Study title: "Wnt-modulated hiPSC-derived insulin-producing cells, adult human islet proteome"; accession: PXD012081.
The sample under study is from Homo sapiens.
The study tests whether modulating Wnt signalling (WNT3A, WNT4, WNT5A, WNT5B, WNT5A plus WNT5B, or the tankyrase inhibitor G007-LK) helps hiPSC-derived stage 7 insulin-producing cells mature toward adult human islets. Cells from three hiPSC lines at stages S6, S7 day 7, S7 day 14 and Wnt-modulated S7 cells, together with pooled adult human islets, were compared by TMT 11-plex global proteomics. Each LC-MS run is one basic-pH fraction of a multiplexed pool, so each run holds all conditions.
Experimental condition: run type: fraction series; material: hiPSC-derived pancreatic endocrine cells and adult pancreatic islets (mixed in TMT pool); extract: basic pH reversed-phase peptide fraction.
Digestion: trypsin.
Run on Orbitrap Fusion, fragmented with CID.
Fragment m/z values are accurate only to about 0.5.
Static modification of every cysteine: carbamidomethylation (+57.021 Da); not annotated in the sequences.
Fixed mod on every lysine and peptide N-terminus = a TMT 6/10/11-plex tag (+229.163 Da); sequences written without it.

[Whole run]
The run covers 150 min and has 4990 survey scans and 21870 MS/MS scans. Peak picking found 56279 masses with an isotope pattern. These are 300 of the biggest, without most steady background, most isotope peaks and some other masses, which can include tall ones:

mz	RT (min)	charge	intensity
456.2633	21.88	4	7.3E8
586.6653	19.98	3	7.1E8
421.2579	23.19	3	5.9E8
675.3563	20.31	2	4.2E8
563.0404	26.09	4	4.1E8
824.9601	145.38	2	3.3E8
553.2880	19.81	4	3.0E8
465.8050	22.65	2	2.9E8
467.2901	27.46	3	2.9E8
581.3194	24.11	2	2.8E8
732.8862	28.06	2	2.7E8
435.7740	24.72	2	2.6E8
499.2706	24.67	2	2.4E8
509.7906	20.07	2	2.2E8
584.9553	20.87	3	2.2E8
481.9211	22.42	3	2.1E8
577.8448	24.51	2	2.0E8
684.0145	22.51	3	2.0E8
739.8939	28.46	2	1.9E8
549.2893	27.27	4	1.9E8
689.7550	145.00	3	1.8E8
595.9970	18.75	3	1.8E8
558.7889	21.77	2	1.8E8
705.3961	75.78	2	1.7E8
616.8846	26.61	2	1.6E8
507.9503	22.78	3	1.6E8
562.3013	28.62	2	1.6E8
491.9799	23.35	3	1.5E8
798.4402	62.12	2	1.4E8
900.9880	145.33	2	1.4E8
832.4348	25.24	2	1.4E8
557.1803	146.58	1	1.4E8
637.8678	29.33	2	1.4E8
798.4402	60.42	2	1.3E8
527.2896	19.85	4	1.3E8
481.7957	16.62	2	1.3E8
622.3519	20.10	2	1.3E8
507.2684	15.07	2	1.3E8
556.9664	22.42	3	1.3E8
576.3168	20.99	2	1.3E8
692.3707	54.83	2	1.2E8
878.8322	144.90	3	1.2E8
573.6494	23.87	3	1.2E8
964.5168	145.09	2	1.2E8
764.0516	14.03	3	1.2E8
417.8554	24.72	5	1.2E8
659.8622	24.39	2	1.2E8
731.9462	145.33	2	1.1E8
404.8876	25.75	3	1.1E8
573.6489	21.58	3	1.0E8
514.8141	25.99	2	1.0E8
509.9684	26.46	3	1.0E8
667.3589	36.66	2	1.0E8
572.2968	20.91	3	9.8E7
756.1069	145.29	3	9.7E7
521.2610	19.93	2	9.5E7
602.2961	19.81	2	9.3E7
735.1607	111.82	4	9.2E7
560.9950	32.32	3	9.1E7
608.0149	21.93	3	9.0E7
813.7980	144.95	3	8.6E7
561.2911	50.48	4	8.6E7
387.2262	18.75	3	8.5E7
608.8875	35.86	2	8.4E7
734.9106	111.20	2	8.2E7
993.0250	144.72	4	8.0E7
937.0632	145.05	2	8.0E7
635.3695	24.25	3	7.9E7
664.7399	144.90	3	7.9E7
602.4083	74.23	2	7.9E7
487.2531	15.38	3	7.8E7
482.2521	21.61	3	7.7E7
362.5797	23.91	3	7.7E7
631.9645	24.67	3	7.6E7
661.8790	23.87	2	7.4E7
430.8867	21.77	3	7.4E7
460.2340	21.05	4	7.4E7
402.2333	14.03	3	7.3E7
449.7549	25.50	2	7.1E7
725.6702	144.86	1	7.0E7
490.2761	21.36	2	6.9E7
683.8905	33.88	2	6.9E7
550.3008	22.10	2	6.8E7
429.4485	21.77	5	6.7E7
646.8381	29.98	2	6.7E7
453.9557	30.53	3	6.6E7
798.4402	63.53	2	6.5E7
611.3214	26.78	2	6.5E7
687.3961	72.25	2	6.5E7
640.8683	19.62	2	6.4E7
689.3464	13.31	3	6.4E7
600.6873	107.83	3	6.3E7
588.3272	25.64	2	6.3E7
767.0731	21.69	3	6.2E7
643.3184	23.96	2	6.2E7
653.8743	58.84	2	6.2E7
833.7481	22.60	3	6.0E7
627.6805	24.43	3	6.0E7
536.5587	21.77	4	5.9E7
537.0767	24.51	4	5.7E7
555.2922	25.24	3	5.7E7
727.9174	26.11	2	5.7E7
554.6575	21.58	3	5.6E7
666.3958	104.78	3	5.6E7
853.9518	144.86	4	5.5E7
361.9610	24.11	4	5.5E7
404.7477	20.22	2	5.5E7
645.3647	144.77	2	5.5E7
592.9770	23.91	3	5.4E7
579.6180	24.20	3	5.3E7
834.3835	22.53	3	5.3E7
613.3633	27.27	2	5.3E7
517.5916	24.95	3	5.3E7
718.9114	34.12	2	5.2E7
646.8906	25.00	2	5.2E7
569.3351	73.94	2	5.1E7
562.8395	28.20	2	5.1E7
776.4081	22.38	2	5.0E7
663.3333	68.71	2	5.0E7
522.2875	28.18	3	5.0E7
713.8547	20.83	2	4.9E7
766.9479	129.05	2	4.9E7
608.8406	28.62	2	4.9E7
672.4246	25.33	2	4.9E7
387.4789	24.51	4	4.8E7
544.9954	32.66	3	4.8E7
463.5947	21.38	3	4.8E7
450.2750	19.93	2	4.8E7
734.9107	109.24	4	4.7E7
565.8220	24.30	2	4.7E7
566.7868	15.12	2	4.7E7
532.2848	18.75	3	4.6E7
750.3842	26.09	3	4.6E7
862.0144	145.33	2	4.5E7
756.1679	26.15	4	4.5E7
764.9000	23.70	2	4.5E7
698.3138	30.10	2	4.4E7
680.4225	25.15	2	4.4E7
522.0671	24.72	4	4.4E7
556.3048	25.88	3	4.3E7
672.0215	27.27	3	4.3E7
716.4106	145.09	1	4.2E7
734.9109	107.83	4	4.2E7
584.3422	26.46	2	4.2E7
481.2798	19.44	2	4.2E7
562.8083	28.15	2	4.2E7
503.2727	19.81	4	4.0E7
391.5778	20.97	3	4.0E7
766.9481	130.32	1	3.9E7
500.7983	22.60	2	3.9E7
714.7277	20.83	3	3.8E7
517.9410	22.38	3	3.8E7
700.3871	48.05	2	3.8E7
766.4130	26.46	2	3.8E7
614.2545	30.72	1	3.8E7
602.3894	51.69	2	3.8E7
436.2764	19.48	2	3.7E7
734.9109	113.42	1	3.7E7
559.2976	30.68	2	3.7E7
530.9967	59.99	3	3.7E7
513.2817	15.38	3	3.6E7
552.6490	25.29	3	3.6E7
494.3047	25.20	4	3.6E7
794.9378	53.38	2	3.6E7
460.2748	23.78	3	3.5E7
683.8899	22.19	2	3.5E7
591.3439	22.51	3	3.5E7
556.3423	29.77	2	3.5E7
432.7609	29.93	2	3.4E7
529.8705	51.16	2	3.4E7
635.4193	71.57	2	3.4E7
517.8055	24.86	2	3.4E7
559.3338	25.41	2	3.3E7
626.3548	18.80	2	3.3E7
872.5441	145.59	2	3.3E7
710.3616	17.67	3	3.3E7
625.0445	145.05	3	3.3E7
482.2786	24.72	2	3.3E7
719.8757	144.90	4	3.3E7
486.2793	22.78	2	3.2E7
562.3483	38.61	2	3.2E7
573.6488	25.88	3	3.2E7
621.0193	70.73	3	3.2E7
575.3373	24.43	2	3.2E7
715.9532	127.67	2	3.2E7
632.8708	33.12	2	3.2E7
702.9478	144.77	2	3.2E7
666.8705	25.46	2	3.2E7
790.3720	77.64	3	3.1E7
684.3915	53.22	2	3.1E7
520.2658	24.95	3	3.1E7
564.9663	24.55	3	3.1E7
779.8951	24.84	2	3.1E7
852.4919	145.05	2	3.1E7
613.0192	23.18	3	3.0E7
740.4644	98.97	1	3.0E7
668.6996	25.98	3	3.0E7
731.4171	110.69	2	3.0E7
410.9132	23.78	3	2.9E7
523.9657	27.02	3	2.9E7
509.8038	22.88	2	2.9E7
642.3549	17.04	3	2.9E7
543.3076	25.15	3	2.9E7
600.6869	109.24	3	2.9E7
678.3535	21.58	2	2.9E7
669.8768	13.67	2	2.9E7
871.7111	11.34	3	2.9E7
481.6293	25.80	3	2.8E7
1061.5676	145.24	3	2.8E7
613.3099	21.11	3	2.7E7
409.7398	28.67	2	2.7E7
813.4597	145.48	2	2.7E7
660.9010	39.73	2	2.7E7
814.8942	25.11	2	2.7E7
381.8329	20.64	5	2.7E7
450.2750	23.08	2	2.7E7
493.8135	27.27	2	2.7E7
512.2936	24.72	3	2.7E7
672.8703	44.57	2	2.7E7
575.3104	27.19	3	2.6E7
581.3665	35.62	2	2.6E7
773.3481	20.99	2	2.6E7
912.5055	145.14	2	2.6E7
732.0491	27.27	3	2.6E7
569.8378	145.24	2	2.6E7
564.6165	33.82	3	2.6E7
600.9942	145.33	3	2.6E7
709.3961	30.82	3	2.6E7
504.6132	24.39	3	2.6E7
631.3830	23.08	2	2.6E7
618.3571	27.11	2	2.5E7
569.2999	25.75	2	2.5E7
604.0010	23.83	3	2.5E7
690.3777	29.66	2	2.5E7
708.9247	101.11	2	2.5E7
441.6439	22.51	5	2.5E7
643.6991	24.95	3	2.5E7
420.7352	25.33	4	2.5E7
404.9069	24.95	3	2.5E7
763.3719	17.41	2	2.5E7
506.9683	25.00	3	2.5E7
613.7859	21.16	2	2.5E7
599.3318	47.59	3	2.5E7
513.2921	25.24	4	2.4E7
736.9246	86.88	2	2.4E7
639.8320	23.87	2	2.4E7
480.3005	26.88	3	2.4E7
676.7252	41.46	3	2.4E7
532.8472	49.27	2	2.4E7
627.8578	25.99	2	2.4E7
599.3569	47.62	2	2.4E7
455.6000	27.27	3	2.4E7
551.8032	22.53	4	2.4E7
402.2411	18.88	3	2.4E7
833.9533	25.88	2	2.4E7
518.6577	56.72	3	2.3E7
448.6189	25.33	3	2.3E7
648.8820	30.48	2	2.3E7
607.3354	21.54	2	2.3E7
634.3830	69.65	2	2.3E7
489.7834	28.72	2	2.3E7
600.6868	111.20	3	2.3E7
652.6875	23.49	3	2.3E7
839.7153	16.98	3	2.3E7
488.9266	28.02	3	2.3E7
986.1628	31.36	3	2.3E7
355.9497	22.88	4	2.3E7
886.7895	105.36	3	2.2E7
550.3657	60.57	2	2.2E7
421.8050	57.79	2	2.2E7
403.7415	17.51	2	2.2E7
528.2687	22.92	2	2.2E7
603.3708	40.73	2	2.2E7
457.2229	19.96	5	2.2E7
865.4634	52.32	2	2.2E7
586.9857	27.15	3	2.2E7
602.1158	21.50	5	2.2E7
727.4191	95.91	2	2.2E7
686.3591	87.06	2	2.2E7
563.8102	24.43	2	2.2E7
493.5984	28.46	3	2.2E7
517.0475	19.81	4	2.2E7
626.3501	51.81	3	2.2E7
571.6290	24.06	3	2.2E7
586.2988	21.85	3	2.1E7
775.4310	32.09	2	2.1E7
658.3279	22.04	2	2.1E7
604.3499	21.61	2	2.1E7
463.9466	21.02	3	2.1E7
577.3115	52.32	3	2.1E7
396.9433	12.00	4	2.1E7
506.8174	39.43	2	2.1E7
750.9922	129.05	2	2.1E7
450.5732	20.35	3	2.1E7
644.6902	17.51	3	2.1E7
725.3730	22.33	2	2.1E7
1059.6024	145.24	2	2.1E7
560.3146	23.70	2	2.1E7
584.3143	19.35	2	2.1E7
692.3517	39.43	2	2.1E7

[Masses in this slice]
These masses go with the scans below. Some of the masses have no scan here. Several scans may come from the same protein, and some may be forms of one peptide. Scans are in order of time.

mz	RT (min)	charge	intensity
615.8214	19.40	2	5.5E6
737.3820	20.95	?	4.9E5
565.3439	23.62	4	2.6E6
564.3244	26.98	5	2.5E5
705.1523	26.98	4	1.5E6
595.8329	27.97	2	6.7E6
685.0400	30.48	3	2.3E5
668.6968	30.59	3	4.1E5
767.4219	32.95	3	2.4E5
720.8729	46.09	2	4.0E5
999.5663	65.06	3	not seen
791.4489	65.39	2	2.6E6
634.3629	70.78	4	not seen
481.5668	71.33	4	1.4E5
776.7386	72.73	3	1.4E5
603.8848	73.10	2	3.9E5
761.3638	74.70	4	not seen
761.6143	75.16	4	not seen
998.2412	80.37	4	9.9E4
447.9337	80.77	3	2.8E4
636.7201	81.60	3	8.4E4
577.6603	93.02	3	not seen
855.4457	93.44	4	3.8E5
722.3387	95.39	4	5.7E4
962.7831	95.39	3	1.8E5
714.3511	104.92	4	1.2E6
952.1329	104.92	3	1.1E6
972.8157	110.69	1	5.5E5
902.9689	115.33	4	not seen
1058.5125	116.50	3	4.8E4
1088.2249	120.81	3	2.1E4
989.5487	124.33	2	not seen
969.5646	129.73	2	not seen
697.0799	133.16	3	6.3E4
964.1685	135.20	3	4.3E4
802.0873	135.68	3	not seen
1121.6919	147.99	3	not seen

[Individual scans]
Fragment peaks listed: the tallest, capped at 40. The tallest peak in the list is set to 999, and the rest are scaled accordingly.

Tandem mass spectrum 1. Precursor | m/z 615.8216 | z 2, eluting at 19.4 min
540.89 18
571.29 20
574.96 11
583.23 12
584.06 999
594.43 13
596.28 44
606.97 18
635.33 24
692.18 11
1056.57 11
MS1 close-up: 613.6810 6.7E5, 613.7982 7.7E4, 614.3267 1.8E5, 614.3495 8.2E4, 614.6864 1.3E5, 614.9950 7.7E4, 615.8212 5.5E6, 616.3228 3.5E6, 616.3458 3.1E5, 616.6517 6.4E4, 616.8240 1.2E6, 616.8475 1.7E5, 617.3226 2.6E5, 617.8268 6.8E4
Peak identities: 596.28: y6, 635.33: b3 +EM(+15.99)E, 1056.57: b8
Proposed peptides: {"EM(+15.99)EGPPGLR": "fairly confident, 90%"}

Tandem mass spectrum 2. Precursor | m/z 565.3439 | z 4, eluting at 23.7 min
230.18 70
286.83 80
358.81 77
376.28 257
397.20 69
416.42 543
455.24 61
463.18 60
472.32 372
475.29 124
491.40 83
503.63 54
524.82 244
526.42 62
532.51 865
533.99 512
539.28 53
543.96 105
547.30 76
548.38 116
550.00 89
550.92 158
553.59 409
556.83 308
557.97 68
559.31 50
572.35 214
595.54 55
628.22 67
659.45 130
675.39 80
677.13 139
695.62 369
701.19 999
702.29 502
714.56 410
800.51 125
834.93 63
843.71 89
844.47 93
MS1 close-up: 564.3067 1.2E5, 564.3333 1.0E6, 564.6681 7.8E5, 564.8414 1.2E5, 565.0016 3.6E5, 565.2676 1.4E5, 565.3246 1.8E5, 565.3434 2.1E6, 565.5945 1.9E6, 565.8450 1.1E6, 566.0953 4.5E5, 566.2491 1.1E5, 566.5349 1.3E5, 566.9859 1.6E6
Peak identities: 376.28: y1 +K, 475.29: y2 +V, 572.35: y3 +P, 286.83: y3^2+, 659.45: y4 +S, 844.47: y6 +GQ, 714.56: y9^2+ +KPE, 358.81: b2^2+ +KE, 416.42: b3^2+ +D, 472.32: b6^3+ +KPE, 491.40: b7^3+ +G, 800.51: b8^2+ +Q, 533.99: b8^3+, 834.93: b9-H2O^2+, 559.31: a1
Proposed peptides: {"KEDKPEGQSPVK": "confident, 99%"}

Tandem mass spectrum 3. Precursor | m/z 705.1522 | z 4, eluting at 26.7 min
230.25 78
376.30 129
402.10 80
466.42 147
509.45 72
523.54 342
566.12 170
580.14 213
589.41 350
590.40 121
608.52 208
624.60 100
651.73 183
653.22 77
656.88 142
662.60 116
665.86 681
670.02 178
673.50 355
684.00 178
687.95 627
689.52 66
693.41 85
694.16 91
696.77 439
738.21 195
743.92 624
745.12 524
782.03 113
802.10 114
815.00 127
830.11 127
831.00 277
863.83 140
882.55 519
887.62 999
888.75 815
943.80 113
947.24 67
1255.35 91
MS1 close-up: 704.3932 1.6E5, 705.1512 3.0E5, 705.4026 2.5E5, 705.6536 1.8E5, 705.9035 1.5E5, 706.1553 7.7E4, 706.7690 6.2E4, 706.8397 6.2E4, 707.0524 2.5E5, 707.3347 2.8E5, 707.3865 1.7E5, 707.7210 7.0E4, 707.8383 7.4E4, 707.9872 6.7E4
Peak identities: 376.30: y1 +K, 589.41: y3 +NV, 947.24: y6 +NED, 653.22: y7^2+ +K, 696.77: y8^2+ +S, 802.10: y10^2+ +NP, 943.80: y13^2+ +NLG, 402.10: b3^2+ +KSQ, 466.42: b4^2+ +E, 523.54: b5^2+ +N, 580.14: b6^2+ +L, 608.52: b7^2+ +G, 665.86: b8^2+ +N, 624.60: b11^3+ +PSK, 662.60: b12^3+ +N, 743.92: b14^3+ +ED, 782.03: b15^3+ +N, 815.00: b16^3+ +V, 590.40: y3 isotope
Proposed peptides: {"KSQENLGNPSKNEDNVK": "confident, 99%"}

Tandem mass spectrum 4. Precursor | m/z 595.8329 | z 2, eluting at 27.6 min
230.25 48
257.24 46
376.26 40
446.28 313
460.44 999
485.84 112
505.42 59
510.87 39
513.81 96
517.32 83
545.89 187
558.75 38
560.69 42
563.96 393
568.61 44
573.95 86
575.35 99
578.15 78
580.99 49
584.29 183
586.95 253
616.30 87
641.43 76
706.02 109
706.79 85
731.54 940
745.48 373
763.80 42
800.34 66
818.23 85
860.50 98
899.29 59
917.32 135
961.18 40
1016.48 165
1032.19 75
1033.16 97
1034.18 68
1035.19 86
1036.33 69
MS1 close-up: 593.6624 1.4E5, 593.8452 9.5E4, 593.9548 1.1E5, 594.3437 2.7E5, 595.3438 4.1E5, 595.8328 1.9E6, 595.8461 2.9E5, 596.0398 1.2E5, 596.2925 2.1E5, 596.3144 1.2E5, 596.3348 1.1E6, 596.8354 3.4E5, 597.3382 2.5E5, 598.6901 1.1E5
Peak identities: 460.44: y4, 575.35: y5 +D, 745.48: y7 +AV, 860.50: y8 +D, 446.28: b2 +TD, 517.32: b3 +A, 616.30: b4 +V, 731.54: b5 +D, 818.23: b6 +S, 917.32: b7 +V, 1016.48: b8 +V, 257.24: y2-NH3, 800.34: b6-H2O, 586.95: precursor-H2O^2+
Proposed peptides: {"TDAVDSVVR": "confident, 99%"}

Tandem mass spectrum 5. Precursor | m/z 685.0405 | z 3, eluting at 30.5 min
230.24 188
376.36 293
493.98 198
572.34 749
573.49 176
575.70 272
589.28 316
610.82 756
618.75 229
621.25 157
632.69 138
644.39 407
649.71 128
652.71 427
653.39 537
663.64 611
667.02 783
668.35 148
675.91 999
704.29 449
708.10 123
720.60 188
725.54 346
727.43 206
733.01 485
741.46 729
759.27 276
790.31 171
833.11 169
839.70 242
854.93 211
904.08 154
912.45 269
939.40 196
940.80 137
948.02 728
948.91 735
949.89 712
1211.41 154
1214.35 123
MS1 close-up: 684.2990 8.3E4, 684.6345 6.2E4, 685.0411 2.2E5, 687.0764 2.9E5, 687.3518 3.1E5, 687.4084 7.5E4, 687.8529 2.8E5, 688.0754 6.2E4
Peak identities: 376.36: y1 +K, 572.34: y3 +PV, 493.98: y5^2+ +GK, 575.70: y6^2+ +Y, 610.82: y7^2+ +A, 675.91: y8^2+ +E, 733.01: y9^2+ +D, 854.93: y11^2+ +ED, 589.28: b3 +DED, 704.29: b4 +D, 833.11: b5 +E, 741.46: b9^2+, 839.70: b11^2+ +PV, 790.31: y10^2+ or b10^2+, 573.49: y3 isotope
Proposed peptides: {"DEDDEAYGKPVK": "confident, 99%"}

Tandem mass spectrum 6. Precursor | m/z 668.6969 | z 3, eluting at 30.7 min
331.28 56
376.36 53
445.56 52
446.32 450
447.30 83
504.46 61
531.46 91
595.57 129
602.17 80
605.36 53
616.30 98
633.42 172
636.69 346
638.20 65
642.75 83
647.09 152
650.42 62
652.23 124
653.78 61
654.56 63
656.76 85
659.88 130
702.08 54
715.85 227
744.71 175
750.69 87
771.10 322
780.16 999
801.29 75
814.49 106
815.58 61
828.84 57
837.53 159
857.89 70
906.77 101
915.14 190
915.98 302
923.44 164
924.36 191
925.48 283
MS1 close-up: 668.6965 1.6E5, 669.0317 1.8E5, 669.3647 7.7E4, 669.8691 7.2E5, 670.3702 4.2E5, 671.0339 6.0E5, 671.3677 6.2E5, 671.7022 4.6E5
Peak identities: 780.16: y11^2+, 837.53: y12^2+ +N(+0.98), 331.28: b1 +T, 446.32: b2 +N(+0.98), 531.46: b5^2+ +EKE, 595.57: b6^2+ +Q, 652.23: b7^2+ +L, 744.71: b9^2+ +QG, 801.29: b10^2+ +L, 857.89: b11^2+ +N, 915.98: b12^2+ +D, 771.10: y11-H2O^2+, 906.77: b12-H2O^2+, 715.85: b8^2+ or y10^2+, 447.30: b2 isotope
Proposed peptides: {"TN(+0.98)EKEQLQGLNDR": "fairly confident, 85%", "TNEKEQ(+0.98)LQGLNDR": "doubtful, 5%"}
Localization is not certain.

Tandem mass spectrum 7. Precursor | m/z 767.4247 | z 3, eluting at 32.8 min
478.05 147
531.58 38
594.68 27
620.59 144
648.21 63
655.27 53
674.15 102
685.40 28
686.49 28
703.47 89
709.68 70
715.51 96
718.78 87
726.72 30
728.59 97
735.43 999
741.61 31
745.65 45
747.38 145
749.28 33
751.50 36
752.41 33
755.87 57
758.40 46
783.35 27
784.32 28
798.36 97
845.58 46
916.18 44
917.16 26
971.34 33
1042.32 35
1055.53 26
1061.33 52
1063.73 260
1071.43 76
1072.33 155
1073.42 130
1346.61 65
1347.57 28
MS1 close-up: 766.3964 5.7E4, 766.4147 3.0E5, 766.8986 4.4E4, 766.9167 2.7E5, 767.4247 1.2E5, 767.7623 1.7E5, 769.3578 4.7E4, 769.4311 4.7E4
Peak identities: 798.36: y7, 478.05: y8^2+ +R, 620.59: y11^2+ +LGD, 728.59: y13^2+ +SE, 971.34: y15^2+ +KE, 845.58: b3 +EKE, 1061.33: b5 +SE, 1346.61: b8 +LGD, 674.15: b8^2+, 1063.73: b15^2+, 703.47: b15-H2O^3+, 1347.57: b8 isotope
Proposed peptides: {"EKESELGDRPLQVGER": "fairly confident, 90%"}

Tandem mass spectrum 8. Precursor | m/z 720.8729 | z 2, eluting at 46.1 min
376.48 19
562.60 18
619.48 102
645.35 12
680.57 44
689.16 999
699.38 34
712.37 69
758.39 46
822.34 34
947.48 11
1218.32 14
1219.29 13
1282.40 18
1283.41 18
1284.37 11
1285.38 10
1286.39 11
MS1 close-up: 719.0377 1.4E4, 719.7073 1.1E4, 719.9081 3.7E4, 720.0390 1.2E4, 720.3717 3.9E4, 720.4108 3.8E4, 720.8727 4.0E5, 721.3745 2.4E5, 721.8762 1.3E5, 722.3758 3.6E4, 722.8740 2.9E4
Peak identities: 376.48: y1 +K, 562.60: y2 +W, 619.48: b3 +NCD
Proposed peptides: {"NCDLM(+15.99)WK": "fairly confident, 90%"}

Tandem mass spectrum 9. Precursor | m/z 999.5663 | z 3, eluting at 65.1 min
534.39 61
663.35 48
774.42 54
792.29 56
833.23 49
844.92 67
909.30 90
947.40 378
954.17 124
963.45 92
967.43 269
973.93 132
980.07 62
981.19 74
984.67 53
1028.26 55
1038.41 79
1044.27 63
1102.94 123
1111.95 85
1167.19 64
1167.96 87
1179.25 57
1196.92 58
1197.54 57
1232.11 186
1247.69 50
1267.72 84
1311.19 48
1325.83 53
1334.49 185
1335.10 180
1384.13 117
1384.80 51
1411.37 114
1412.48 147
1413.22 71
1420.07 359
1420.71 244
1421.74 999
Peak identities: 534.39: y3 +ASK, 663.35: y4 +E, 792.29: y5 +E, 1111.95: y13^2+, 1197.54: y15^2+ +GL, 1247.69: y16^2+ +T, 1334.49: y18^2+ +SS, 844.92: b10^2+, 973.93: b12^2+ +EE, 1167.96: b15^2+ +EEE, 1232.11: b16^2+ +E, 1267.72: b17^2+ +A, 1311.19: b18^2+ +S, 1325.83: y18-H2O^2+, 1102.94: b14^2+ or y13-H2O^2+
Proposed peptides: {"VSSTGLSLKKEEEEEEASK": "confident, 99%"}

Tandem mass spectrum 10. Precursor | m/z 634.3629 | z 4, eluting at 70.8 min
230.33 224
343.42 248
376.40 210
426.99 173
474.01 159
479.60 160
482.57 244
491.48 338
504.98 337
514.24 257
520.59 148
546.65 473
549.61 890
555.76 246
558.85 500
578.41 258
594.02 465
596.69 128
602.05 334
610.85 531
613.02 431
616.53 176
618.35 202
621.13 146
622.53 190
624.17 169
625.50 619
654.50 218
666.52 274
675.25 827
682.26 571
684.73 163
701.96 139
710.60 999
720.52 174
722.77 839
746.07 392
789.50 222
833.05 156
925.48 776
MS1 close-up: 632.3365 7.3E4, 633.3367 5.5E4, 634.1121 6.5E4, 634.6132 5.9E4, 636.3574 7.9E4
Peak identities: 376.40: y1 +K, 491.48: y2 +D, 482.57: y4^2+ +DK, 546.65: y5^2+ +Q, 675.25: y7^2+ +QE, 710.60: y8^2+ +A, 746.07: y9^2+ +A, 789.50: y10^2+ +S, 833.05: y11^2+ +S, 343.42: b1 +L, 654.50: b4 +LVV, 479.60: b7^2+ +SES, 594.02: b10^2+ +SAA, 722.77: b12^2+ +QE, 514.24: b8-H2O^2+, 549.61: b9-H2O^2+, 555.76: b3 or y11^3+
Proposed peptides: {"LLVVSESSAAQEQDKDK": "confident, 99%"}

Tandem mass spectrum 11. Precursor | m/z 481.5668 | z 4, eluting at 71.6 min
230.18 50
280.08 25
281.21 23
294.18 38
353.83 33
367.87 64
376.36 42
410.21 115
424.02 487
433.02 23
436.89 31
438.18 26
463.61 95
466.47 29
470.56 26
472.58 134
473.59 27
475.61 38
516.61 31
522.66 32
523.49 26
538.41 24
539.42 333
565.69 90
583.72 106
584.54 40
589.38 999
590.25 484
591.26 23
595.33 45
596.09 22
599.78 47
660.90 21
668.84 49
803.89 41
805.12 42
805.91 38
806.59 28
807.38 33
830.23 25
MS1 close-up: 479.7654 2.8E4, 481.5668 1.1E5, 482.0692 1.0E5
Peak identities: 376.36: y1 +K, 424.02: y3^2+ +IK, 472.58: y4-H2O^2+ or b4-H2O^2+
Proposed peptides: {"KFLDDIKK": "confident, 99%"}

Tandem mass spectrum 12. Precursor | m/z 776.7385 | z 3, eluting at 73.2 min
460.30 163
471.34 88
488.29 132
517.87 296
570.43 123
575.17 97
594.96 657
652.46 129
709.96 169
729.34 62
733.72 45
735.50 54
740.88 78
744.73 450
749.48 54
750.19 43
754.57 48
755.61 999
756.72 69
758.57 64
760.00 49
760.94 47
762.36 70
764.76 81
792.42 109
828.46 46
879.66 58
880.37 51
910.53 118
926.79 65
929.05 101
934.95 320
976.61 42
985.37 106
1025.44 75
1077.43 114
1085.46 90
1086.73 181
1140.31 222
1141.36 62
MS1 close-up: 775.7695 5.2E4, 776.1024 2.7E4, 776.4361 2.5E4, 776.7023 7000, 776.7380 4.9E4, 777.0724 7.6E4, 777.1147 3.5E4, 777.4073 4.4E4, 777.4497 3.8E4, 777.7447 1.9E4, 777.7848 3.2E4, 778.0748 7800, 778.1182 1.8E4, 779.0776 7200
Peak identities: 460.30: y4, 594.96: y11^2+, 652.46: y12^2+ +D, 709.96: y13^2+ +D, 471.34: b2 +IQ, 570.43: b3 +V, 910.53: b6 +PQD, 1025.44: b7 +D, 792.42: b12^2+, 934.95: b15^2+ +AVD, 1077.43: b18^2+ +SVV
Proposed peptides: {"IQVPQDDDARTDAVDSVVR": "confident, 99%"}

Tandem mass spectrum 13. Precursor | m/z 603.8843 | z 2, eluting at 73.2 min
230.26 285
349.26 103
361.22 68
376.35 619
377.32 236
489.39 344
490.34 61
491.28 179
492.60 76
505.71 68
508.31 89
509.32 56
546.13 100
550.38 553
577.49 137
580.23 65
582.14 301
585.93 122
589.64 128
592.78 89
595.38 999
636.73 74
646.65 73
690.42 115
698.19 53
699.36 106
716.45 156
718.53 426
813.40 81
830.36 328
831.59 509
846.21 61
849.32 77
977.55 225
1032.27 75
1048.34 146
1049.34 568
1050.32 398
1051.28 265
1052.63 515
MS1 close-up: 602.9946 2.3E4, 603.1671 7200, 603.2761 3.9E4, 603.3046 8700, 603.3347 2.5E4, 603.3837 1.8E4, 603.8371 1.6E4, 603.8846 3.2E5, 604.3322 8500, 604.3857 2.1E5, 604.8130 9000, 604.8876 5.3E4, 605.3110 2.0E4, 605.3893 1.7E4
Peak identities: 376.35: y1 +K, 830.36: y6, 831.59: b6, 349.26: a1, 813.40: b6-H2O or y6-NH3, 595.38: precursor-H2O^2+
Proposed peptides: {"FLGIGNK": "leaning, 75%"}

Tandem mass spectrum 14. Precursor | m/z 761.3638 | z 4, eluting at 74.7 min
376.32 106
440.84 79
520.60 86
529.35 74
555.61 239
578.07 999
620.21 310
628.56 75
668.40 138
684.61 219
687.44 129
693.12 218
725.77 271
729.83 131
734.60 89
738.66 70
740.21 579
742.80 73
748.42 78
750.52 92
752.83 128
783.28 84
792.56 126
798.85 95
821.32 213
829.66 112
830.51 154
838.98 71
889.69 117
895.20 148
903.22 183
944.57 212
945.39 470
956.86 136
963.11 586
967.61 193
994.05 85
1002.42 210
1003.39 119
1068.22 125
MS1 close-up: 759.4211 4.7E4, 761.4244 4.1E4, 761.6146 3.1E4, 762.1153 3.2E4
Peak identities: 376.32: y1 +K, 668.40: y3 +YE, 783.28: y4 +D, 620.21: y8^2+, 684.61: y9^2+ +E, 945.39: y13^2+, 1002.42: y14^2+ +D, 1068.22: y15^2+ +M, 520.60: b6^2+, 578.07: b7^2+ +D, 628.56: b8^2+ +T, 693.12: b9^2+ +E, 903.22: b12^2+ +QYE, 967.61: b13^2+ +E, 792.56: b17^3+
Proposed peptides: {"RAQCYMDTEQYEEAVRDYEK": "confident, 99%"}

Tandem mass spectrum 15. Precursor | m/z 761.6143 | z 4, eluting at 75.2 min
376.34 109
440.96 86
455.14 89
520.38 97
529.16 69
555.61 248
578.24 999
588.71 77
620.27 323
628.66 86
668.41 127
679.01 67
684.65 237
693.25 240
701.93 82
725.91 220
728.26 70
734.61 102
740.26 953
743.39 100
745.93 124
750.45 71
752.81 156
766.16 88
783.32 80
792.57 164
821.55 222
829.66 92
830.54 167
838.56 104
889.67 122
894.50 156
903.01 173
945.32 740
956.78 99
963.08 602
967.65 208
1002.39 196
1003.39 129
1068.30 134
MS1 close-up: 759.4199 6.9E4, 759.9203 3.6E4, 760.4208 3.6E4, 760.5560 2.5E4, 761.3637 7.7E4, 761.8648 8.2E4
Peak identities: 376.34: y1 +K, 668.41: y3 +YE, 783.32: y4 +D, 555.61: y7^2+ +AVR, 620.27: y8^2+ +E, 684.65: y9^2+ +E, 766.16: y10^2+ +Y, 945.32: y13^2+ +TEQ, 1002.39: y14^2+ +D, 1068.30: y15^2+ +M, 578.24: b7^2+, 838.56: b11^2+, 903.01: b12^2+ +E, 967.65: b13^2+ +E, 792.57: b17^3+, 728.26: b4-NH3
Proposed peptides: {"RAQCYMDTEQYEEAVRDYEK isolated at M+1": "leaning, 80%", "RAQ(+0.98)CYMDTEQYEEAVRDYEK": "doubtful, 5%"}
A deamidated peptide is hard to tell from a heavier isotope of the unmodified one.

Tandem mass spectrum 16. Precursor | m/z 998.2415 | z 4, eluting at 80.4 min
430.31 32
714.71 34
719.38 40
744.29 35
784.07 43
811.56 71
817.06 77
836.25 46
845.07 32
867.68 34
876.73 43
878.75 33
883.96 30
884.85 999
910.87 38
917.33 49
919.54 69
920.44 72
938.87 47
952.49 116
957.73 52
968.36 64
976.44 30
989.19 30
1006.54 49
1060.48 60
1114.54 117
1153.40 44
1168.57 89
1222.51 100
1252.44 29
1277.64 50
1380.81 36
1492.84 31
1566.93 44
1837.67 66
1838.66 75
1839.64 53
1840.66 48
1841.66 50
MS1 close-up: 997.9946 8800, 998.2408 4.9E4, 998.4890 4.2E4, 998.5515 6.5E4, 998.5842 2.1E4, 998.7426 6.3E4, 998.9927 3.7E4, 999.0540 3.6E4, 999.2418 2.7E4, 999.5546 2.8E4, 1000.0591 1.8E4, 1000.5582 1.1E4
Peak identities: 1006.54: y6, 867.68: y13^2+, 1060.48: y16^2+ +N(+0.98)RD
Proposed peptides: {"NSWIQIIQDTINTLN(+0.98)RDEDEGIPSENEEEK isolated at M+1": "doubtful, 25%", "NSWIQIIQDTINTLNRDEDEGIPSEN(+0.98)EEEK isolated at M+1": "doubtful, 5%"}

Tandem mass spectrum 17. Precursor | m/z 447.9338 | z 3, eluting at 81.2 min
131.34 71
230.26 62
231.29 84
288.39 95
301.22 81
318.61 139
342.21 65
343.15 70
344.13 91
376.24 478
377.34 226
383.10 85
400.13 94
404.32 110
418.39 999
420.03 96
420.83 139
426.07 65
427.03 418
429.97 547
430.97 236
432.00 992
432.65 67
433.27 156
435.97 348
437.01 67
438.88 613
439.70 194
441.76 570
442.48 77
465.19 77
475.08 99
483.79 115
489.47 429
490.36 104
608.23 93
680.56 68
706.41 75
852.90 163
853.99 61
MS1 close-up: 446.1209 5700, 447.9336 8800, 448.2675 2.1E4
Peak identities: 376.24: y1 +K, 489.47: y2 +L, 427.03: y5^2+ +SEM(+15.99), 706.41: b4, 475.08: b6-H2O^2+ or y6-NH3^2+
Proposed peptides: {"FLSEM(+15.99)LK": "confident, 99%"}

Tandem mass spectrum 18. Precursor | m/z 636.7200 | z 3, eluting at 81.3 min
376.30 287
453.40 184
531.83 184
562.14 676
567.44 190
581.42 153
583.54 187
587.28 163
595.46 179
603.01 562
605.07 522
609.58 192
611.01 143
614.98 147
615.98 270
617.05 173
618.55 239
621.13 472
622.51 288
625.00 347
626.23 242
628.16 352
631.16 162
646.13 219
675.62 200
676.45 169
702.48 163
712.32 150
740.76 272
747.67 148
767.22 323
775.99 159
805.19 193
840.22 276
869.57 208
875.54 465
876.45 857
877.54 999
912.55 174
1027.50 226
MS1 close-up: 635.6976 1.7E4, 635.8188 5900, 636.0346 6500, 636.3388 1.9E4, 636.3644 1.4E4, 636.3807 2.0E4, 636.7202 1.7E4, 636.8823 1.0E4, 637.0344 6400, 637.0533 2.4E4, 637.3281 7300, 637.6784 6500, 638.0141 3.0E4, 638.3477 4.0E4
Peak identities: none made
Proposed peptides: no reliable match

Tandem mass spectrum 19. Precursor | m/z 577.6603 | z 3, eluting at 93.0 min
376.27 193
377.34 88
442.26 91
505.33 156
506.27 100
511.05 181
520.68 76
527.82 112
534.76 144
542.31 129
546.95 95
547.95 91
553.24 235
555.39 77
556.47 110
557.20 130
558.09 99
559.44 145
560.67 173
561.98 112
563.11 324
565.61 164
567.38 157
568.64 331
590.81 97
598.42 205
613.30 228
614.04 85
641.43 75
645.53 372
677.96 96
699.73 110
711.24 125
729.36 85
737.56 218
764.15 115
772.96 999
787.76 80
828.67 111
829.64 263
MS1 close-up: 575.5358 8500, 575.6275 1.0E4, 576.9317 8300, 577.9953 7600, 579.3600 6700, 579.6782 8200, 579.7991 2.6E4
Peak identities: 442.26: y5, 598.42: y6 +R, 711.24: y7 +I, 542.31: b3 +VNV, 511.05: b7^2+, 567.38: b8^2+ +I, 645.53: b9^2+ +R, 729.36: b11^2+ +PA, 772.96: b12^2+ +S
Proposed peptides: {"VNVTVDYIRPASPA": "leaning, 80%"}

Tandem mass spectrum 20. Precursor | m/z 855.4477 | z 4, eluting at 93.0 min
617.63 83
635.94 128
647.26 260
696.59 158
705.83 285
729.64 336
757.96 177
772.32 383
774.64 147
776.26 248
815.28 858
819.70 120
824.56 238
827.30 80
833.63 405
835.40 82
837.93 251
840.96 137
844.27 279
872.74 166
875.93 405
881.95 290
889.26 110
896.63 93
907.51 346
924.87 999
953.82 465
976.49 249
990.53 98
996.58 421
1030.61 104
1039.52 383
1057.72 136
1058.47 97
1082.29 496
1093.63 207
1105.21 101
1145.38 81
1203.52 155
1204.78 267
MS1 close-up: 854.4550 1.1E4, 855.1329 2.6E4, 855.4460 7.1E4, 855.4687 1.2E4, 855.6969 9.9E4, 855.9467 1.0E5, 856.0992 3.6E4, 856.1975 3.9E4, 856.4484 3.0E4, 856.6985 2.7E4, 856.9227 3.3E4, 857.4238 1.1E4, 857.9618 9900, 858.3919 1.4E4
Peak identities: 647.26: y5, 776.26: y6 +E, 889.26: y7 +L, 976.49: y8 +S, 757.96: y13^2+, 837.93: y14^2+ +C, 635.94: b14^3+, 1058.47: b16^2+ +PI, 1093.63: b17^2+ +A, 729.64: b17^3+, 772.32: b18^3+ +Q, 815.28: b19^3+ +E, 844.27: b20^3+ +S, 881.95: b21^3+ +L, 924.87: b22^3+ +E, 953.82: b23^3+ +S, 996.58: b24^3+ +Q, 1039.52: b25^3+ +E, 1082.29: b26^3+ +Q
Proposed peptides: {"RAPLRPEVPEIQECPIAQESLESQEQR": "confident, 99%"}

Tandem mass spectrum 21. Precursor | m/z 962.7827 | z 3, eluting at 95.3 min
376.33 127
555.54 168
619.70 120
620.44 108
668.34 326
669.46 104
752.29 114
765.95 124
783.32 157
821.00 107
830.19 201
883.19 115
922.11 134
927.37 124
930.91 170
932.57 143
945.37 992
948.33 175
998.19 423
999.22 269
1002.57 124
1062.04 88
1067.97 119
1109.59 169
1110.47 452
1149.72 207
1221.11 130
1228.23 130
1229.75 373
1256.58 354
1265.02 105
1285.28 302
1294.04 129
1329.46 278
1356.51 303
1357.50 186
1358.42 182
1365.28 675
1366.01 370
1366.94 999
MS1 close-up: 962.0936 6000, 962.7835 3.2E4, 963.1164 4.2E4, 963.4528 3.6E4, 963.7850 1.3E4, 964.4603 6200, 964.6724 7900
Compared with scan 14, the neutral mass is about 156.10 Da lighter. Recurring here: scan 14's y1, y3, y4, y13^2+, y14^2+ and y15^2+.
Peak identities: 376.33: y1 +K, 668.34: y3 +YE, 783.32: y4 +D, 1109.59: y7 +AVR, 555.54: y7^2+, 619.70: y8^2+ +E, 765.95: y10^2+ +YE, 830.19: y11^2+ +Q, 945.37: y13^2+ +TE, 1002.57: y14^2+ +D, 1067.97: y15^2+ +M, 1149.72: y16^2+ +Y, 1229.75: y17^2+ +C, 1294.04: y18^2+ +Q, 752.29: b4, 883.19: b5 +M, 1356.51: b9, 1110.47: b16^2+, 821.00: y11-H2O^2+, 669.46: y3 isotope, 1357.50: b9 isotope
Proposed peptides: {"AQCYMDTEQYEEAVRDYEK": "confident, 99%"}

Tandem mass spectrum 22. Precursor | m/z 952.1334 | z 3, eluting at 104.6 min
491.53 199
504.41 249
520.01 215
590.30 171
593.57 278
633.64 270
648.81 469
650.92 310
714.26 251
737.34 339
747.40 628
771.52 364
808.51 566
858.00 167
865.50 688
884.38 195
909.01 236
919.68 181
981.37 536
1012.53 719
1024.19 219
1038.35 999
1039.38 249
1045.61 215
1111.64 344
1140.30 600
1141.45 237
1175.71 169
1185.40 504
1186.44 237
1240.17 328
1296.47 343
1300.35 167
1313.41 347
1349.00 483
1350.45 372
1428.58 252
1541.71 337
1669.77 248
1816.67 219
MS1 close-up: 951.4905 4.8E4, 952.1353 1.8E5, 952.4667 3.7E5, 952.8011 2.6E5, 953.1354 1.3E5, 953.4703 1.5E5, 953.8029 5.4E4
Peak identities: 504.41: y2 +QK, 633.64: y3 +E, 747.40: y4 +N, 884.38: y5 +H, 981.37: y6 +P, 491.53: y6^2+, 1038.35: y7 +G, 520.01: y7^2+, 1185.40: y8 +F, 593.57: y8^2+, 1313.41: y9 +Q, 714.26: y10^2+ +I, 858.00: y12^2+ +CQ, 1024.19: y15^2+ +GFQ, 590.30: b3 +ACE, 737.34: b4 +F, 808.51: b5 +A, 865.50: b6 +G, 1012.53: b7 +F, 1140.30: b8 +Q, 1300.35: b9 +C, 650.92: b9^2+, 1428.58: b10 +Q, 1541.71: b11 +I, 771.52: b11^2+, 1669.77: b12 +Q, 1816.67: b13 +F, 909.01: b13^2+, 1111.64: b17^2+, 1240.17: b19^2+ +EQ, 1045.61: b16-H2O^2+, 1039.38: y7 isotope, 1141.45: b8 isotope, 1186.44: y8 isotope
Proposed peptides: {"ACEFAGFQCQIQFGPHNEQK": "confident, 99%"}

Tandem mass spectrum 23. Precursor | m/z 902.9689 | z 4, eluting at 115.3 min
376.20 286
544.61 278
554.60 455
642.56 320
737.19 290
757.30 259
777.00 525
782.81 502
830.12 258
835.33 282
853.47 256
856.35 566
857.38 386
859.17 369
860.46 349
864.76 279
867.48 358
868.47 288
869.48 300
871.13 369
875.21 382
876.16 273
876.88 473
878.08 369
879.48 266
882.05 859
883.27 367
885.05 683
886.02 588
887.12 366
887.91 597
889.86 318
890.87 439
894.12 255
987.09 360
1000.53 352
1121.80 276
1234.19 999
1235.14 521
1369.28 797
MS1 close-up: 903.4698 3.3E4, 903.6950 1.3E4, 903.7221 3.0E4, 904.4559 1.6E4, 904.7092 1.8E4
Peak identities: none made
Proposed peptides: unknown

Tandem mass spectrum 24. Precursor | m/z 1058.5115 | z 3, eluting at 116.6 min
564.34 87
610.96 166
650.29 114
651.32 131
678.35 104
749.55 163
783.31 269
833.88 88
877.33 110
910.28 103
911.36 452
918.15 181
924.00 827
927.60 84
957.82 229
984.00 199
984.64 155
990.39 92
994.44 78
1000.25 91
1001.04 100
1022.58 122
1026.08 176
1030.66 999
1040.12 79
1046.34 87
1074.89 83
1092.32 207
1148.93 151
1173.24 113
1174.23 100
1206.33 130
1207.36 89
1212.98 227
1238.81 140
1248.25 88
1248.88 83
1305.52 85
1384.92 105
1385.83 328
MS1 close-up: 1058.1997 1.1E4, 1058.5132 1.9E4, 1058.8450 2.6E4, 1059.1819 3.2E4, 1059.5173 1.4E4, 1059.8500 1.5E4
Peak identities: 564.34: y3 +TSK, 678.35: y4 +N, 749.55: y5 +A, 877.33: y6 +Q, 990.39: y7 +L, 1206.33: y9 +SE, 1173.24: y18^2+, 610.96: b8^2+, 783.31: b11^2+ +TED, 833.88: b12^2+ +T, 984.64: b14^2+ +WD, 1092.32: b16^2+ +SE, 1148.93: b17^2+ +L, 1212.98: b18^2+ +Q, 1248.88: b19^2+ +A, 1305.52: b20^2+ +N, 1026.08: y16-H2O^2+, 1207.36: y9 isotope
Proposed peptides: {"LRNDTFEDTEDTWDSELQANTSK": "fairly confident, 90%"}

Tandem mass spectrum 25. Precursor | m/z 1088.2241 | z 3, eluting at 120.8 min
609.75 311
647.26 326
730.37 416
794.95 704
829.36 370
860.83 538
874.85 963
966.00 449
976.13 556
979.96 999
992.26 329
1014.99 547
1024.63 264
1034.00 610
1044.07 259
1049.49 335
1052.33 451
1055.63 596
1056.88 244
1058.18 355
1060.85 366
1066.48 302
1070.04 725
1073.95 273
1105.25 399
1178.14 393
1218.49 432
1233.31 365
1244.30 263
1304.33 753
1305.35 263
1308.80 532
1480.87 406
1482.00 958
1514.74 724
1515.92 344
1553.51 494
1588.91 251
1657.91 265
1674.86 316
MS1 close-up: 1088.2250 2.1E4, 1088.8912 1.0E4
Against scan 20, this peptide measures about 156.11 Da lighter. The peaks in common include that scan's y5 and y8. Shifted by that mass, divided by the ion's charge: that scan's b16^2+ to 979.96 (b15^2+ here).
Peak identities: 647.26: y5, 976.13: y8 +SLE, 1105.25: y9 +E, 1233.31: y10 +Q, 1304.33: y11 +A, 1482.00: y25^2+, 992.26: b7, 1218.49: b9 +PE, 609.75: b9^2+, 730.37: b11^2+ +IQ, 794.95: b12^2+ +E, 874.85: b13^2+ +C, 979.96: b15^2+ +PI, 1244.30: b20^2+, 1308.80: b21^2+ +E, 1480.87: b24^2+ +SQE, 1305.35: y11 isotope
Proposed peptides: {"APLRPEVPEIQECPIAQESLESQEQR": "confident, 99%"}

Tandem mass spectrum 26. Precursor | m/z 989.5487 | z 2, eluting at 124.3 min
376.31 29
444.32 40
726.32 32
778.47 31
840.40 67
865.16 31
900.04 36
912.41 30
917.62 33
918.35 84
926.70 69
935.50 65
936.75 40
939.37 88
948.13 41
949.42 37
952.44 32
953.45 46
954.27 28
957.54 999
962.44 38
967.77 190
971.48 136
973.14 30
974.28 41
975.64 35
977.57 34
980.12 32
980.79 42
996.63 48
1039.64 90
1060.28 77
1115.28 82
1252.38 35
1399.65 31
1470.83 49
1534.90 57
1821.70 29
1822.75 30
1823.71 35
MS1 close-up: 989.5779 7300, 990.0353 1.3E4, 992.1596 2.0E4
Peak identities: 376.31: y1 +K, 778.47: y5, 952.44: y7 +SS, 1039.64: y8 +S, 1399.65: y11 +FNV, 726.32: b4, 840.40: b5 +N, 939.37: b6 +V, 935.50: y7-NH3
Proposed peptides: {"TTFFNVSSSTLTSK": "fairly confident, 90%"}

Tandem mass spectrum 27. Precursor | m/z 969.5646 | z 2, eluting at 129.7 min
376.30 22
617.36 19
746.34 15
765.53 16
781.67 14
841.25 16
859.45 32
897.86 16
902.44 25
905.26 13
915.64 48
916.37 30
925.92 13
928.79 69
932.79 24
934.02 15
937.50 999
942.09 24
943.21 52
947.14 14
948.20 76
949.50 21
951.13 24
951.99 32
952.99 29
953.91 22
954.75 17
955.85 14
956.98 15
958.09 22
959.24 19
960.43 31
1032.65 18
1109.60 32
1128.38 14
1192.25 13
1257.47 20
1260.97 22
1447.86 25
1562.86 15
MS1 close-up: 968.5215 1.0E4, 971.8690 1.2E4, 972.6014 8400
Peak identities: 376.30: y1 +K, 617.36: y3 +QI, 859.45: y5 +LE, 1109.60: y7 +HL, 1447.86: y10 +PLQ, 1562.86: b11, 949.50: b6-NH3, 960.43: precursor-H2O^2+
Proposed peptides: {"NM(+15.99)PLQHLLEQIK": "fairly confident, 90%"}

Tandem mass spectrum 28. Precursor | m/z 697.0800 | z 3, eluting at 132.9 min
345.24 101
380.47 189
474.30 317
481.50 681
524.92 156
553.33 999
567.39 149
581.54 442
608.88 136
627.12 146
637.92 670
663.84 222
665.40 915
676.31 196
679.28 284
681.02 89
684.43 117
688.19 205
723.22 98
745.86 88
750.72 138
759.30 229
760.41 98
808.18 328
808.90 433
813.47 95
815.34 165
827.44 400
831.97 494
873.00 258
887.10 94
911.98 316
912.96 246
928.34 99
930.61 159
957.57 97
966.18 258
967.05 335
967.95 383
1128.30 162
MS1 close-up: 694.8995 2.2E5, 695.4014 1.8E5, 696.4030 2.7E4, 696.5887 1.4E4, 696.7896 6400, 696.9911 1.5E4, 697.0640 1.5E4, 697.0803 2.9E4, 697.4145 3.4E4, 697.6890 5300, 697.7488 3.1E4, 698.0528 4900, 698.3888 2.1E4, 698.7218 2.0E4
Peak identities: 345.24: y3 +LGR, 474.30: y4 +E, 815.34: y7 +IID, 928.34: y8 +I, 887.10: y14^2+, 481.50: b5^2+, 524.92: b6^2+ +S, 581.54: b7^2+ +L, 637.92: b8^2+ +I, 750.72: b10^2+ +II, 808.90: b11^2+ +D, 873.00: b12^2+ +E
Proposed peptides: {"SATKDSLIIIDELGR": "confident, 99%"}

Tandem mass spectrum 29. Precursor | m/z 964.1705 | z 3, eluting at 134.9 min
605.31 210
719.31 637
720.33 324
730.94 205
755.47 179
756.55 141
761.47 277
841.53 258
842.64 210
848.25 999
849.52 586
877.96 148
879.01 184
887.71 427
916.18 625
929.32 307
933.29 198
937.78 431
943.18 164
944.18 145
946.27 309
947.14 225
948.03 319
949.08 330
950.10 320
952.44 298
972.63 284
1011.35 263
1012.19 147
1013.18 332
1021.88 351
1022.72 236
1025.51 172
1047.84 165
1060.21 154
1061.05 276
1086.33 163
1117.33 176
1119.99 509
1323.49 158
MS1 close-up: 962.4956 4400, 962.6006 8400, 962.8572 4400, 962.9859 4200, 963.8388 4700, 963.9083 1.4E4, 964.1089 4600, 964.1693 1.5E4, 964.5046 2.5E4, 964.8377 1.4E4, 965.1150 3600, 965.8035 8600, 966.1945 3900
Peak identities: 719.31: y6, 848.25: y7 +E, 1117.33: y10 +GLV, 605.31: b3 +YLV, 761.47: b5 +GV, 730.94: b12^2+, 887.71: b15^2+ +GQQ, 972.63: b17^2+ +GL, 1086.33: b19^2+ +VE, 1323.49: b23^2+, 916.18: y17^2+ or b16^2+, 1013.18: b18-H2O^2+ or y19-H2O^2+, 1021.88: y19^2+ or b18^2+, 720.33: y6 isotope
Proposed peptides: {"YLVGVSDPNSQAGQQGLVEPTQFAR": "fairly confident, 90%"}

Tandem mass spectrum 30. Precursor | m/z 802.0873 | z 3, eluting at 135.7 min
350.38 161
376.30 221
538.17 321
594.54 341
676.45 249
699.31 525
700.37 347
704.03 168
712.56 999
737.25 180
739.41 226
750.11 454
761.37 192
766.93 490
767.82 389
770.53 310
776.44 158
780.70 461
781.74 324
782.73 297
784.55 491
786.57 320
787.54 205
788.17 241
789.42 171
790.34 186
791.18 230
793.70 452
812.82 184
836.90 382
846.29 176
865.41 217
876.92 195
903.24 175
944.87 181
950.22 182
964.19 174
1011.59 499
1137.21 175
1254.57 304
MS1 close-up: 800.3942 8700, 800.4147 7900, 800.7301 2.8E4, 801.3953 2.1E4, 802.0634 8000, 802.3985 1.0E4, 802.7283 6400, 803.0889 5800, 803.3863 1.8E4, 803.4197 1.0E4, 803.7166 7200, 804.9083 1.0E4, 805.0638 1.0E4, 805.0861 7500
Peak identities: none made
Proposed peptides: not identified

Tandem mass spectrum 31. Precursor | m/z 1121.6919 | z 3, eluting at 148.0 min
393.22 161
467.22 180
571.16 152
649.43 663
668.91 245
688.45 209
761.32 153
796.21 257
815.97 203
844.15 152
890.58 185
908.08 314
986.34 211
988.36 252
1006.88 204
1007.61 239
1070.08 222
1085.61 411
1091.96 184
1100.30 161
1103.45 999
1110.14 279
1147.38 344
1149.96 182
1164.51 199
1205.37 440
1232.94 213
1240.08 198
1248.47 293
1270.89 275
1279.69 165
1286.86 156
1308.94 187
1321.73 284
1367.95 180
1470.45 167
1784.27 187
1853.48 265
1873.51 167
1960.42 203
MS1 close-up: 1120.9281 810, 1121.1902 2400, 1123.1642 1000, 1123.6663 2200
Peak identities: none made
Proposed peptides: no peptide assigned

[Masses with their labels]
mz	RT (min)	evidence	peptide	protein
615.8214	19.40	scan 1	EM(+15.99)EGPPGLR	H6PD
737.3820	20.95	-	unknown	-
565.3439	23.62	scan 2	KEDKPEGQSPVK	UBE2O
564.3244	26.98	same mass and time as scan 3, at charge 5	KSQENLGNPSKNEDNVK	FAM234A
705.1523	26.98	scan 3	KSQENLGNPSKNEDNVK	FAM234A
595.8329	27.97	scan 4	TDAVDSVVR	SND1
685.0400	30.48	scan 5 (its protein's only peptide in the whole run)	DEDDEAYGKPVK	SLC44A4 (rests on one peptide)
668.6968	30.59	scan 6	TN(+0.98)EKEQLQGLNDR (site uncertain)	INA
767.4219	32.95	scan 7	EKESELGDRPLQVGER	SMCHD1
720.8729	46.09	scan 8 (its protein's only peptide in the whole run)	NCDLM(+15.99)WK	QDPR (rests on one peptide)
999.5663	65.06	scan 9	VSSTGLSLKKEEEEEEASK	INA
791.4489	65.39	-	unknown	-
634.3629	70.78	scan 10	LLVVSESSAAQEQDKDK	AKAP13
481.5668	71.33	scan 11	KFLDDIKK	UBE2O
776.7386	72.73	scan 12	IQVPQDDDARTDAVDSVVR	SND1
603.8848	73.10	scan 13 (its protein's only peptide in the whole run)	FLGIGNK (uncertain)	SAMD9, if the peptide is right (rests on one peptide)
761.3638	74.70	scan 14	RAQCYMDTEQYEEAVRDYEK	DNAJC7
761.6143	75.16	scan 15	RAQCYMDTEQYEEAVRDYEK isolated at M+1 (uncertain)	DNAJC7
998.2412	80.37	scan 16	NSWIQIIQDTINTLN(+0.98)RDEDEGIPSENEEEK isolated at M+1 (only a guess)	AKAP13, if the peptide is right
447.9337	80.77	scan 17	FLSEM(+15.99)LK	DSP
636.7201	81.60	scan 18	unknown	-
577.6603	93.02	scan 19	VNVTVDYIRPASPA (uncertain)	SND1, if the peptide is right
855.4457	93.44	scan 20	RAPLRPEVPEIQECPIAQESLESQEQR	GEMIN7
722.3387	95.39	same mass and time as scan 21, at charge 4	AQCYMDTEQYEEAVRDYEK	DNAJC7
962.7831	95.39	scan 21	AQCYMDTEQYEEAVRDYEK	DNAJC7
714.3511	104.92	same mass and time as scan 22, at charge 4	ACEFAGFQCQIQFGPHNEQK	TLN1
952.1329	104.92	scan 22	ACEFAGFQCQIQFGPHNEQK	TLN1
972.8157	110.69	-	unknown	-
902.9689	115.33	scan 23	unknown	-
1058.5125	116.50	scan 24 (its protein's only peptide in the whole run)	LRNDTFEDTEDTWDSELQANTSK	CRYBG3 (rests on one peptide)
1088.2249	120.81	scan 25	APLRPEVPEIQECPIAQESLESQEQR	GEMIN7
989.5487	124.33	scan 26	TTFFNVSSSTLTSK	KATNAL1 (or a close relative)
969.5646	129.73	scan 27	NM(+15.99)PLQHLLEQIK	DSP
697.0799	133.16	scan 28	SATKDSLIIIDELGR	MSH2
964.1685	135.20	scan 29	YLVGVSDPNSQAGQQGLVEPTQFAR	TLN1
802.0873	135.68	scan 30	unknown	-
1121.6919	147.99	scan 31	unknown	-

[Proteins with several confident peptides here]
- Scans 2 and 11: 2 peptides of (E3-independent) E2 ubiquitin-conjugating enzyme (UBE2O, Q9C0C9). These scans cover residues 852-859 and 888-899 of its 1292 residues.
- Scans 4 and 12: 2 peptides of Staphylococcal nuclease domain-containing protein 1 (SND1, Q7KZF4). These scans cover residues 801-819 of its 910 residues. Scan 19 may belong here too.
- Scans 6 and 9: 2 peptides of Alpha-internexin (INA, Q16352). These scans cover residues 92-104 and 439-457 of its 499 residues.
- Scans 14, 15 and 21: 2 peptides of DnaJ homolog subfamily C member 7 (DNAJC7, Q99615). These scans cover residues 334-353 of its 494 residues.
- Scans 17 and 27: 2 peptides of Desmoplakin (DSP, P15924). These scans cover residues 408-419 and 1016-1022 of its 2871 residues.
- Scans 20 and 25: 2 peptides of Gem-associated protein 7 (GEMIN7, Q9H840). These scans cover residues 31-57 of its 131 residues.
- Scans 22 and 29: 2 peptides of Talin-1 (TLN1, Q9Y490). These scans cover residues 235-254 and 1445-1469 of its 2541 residues.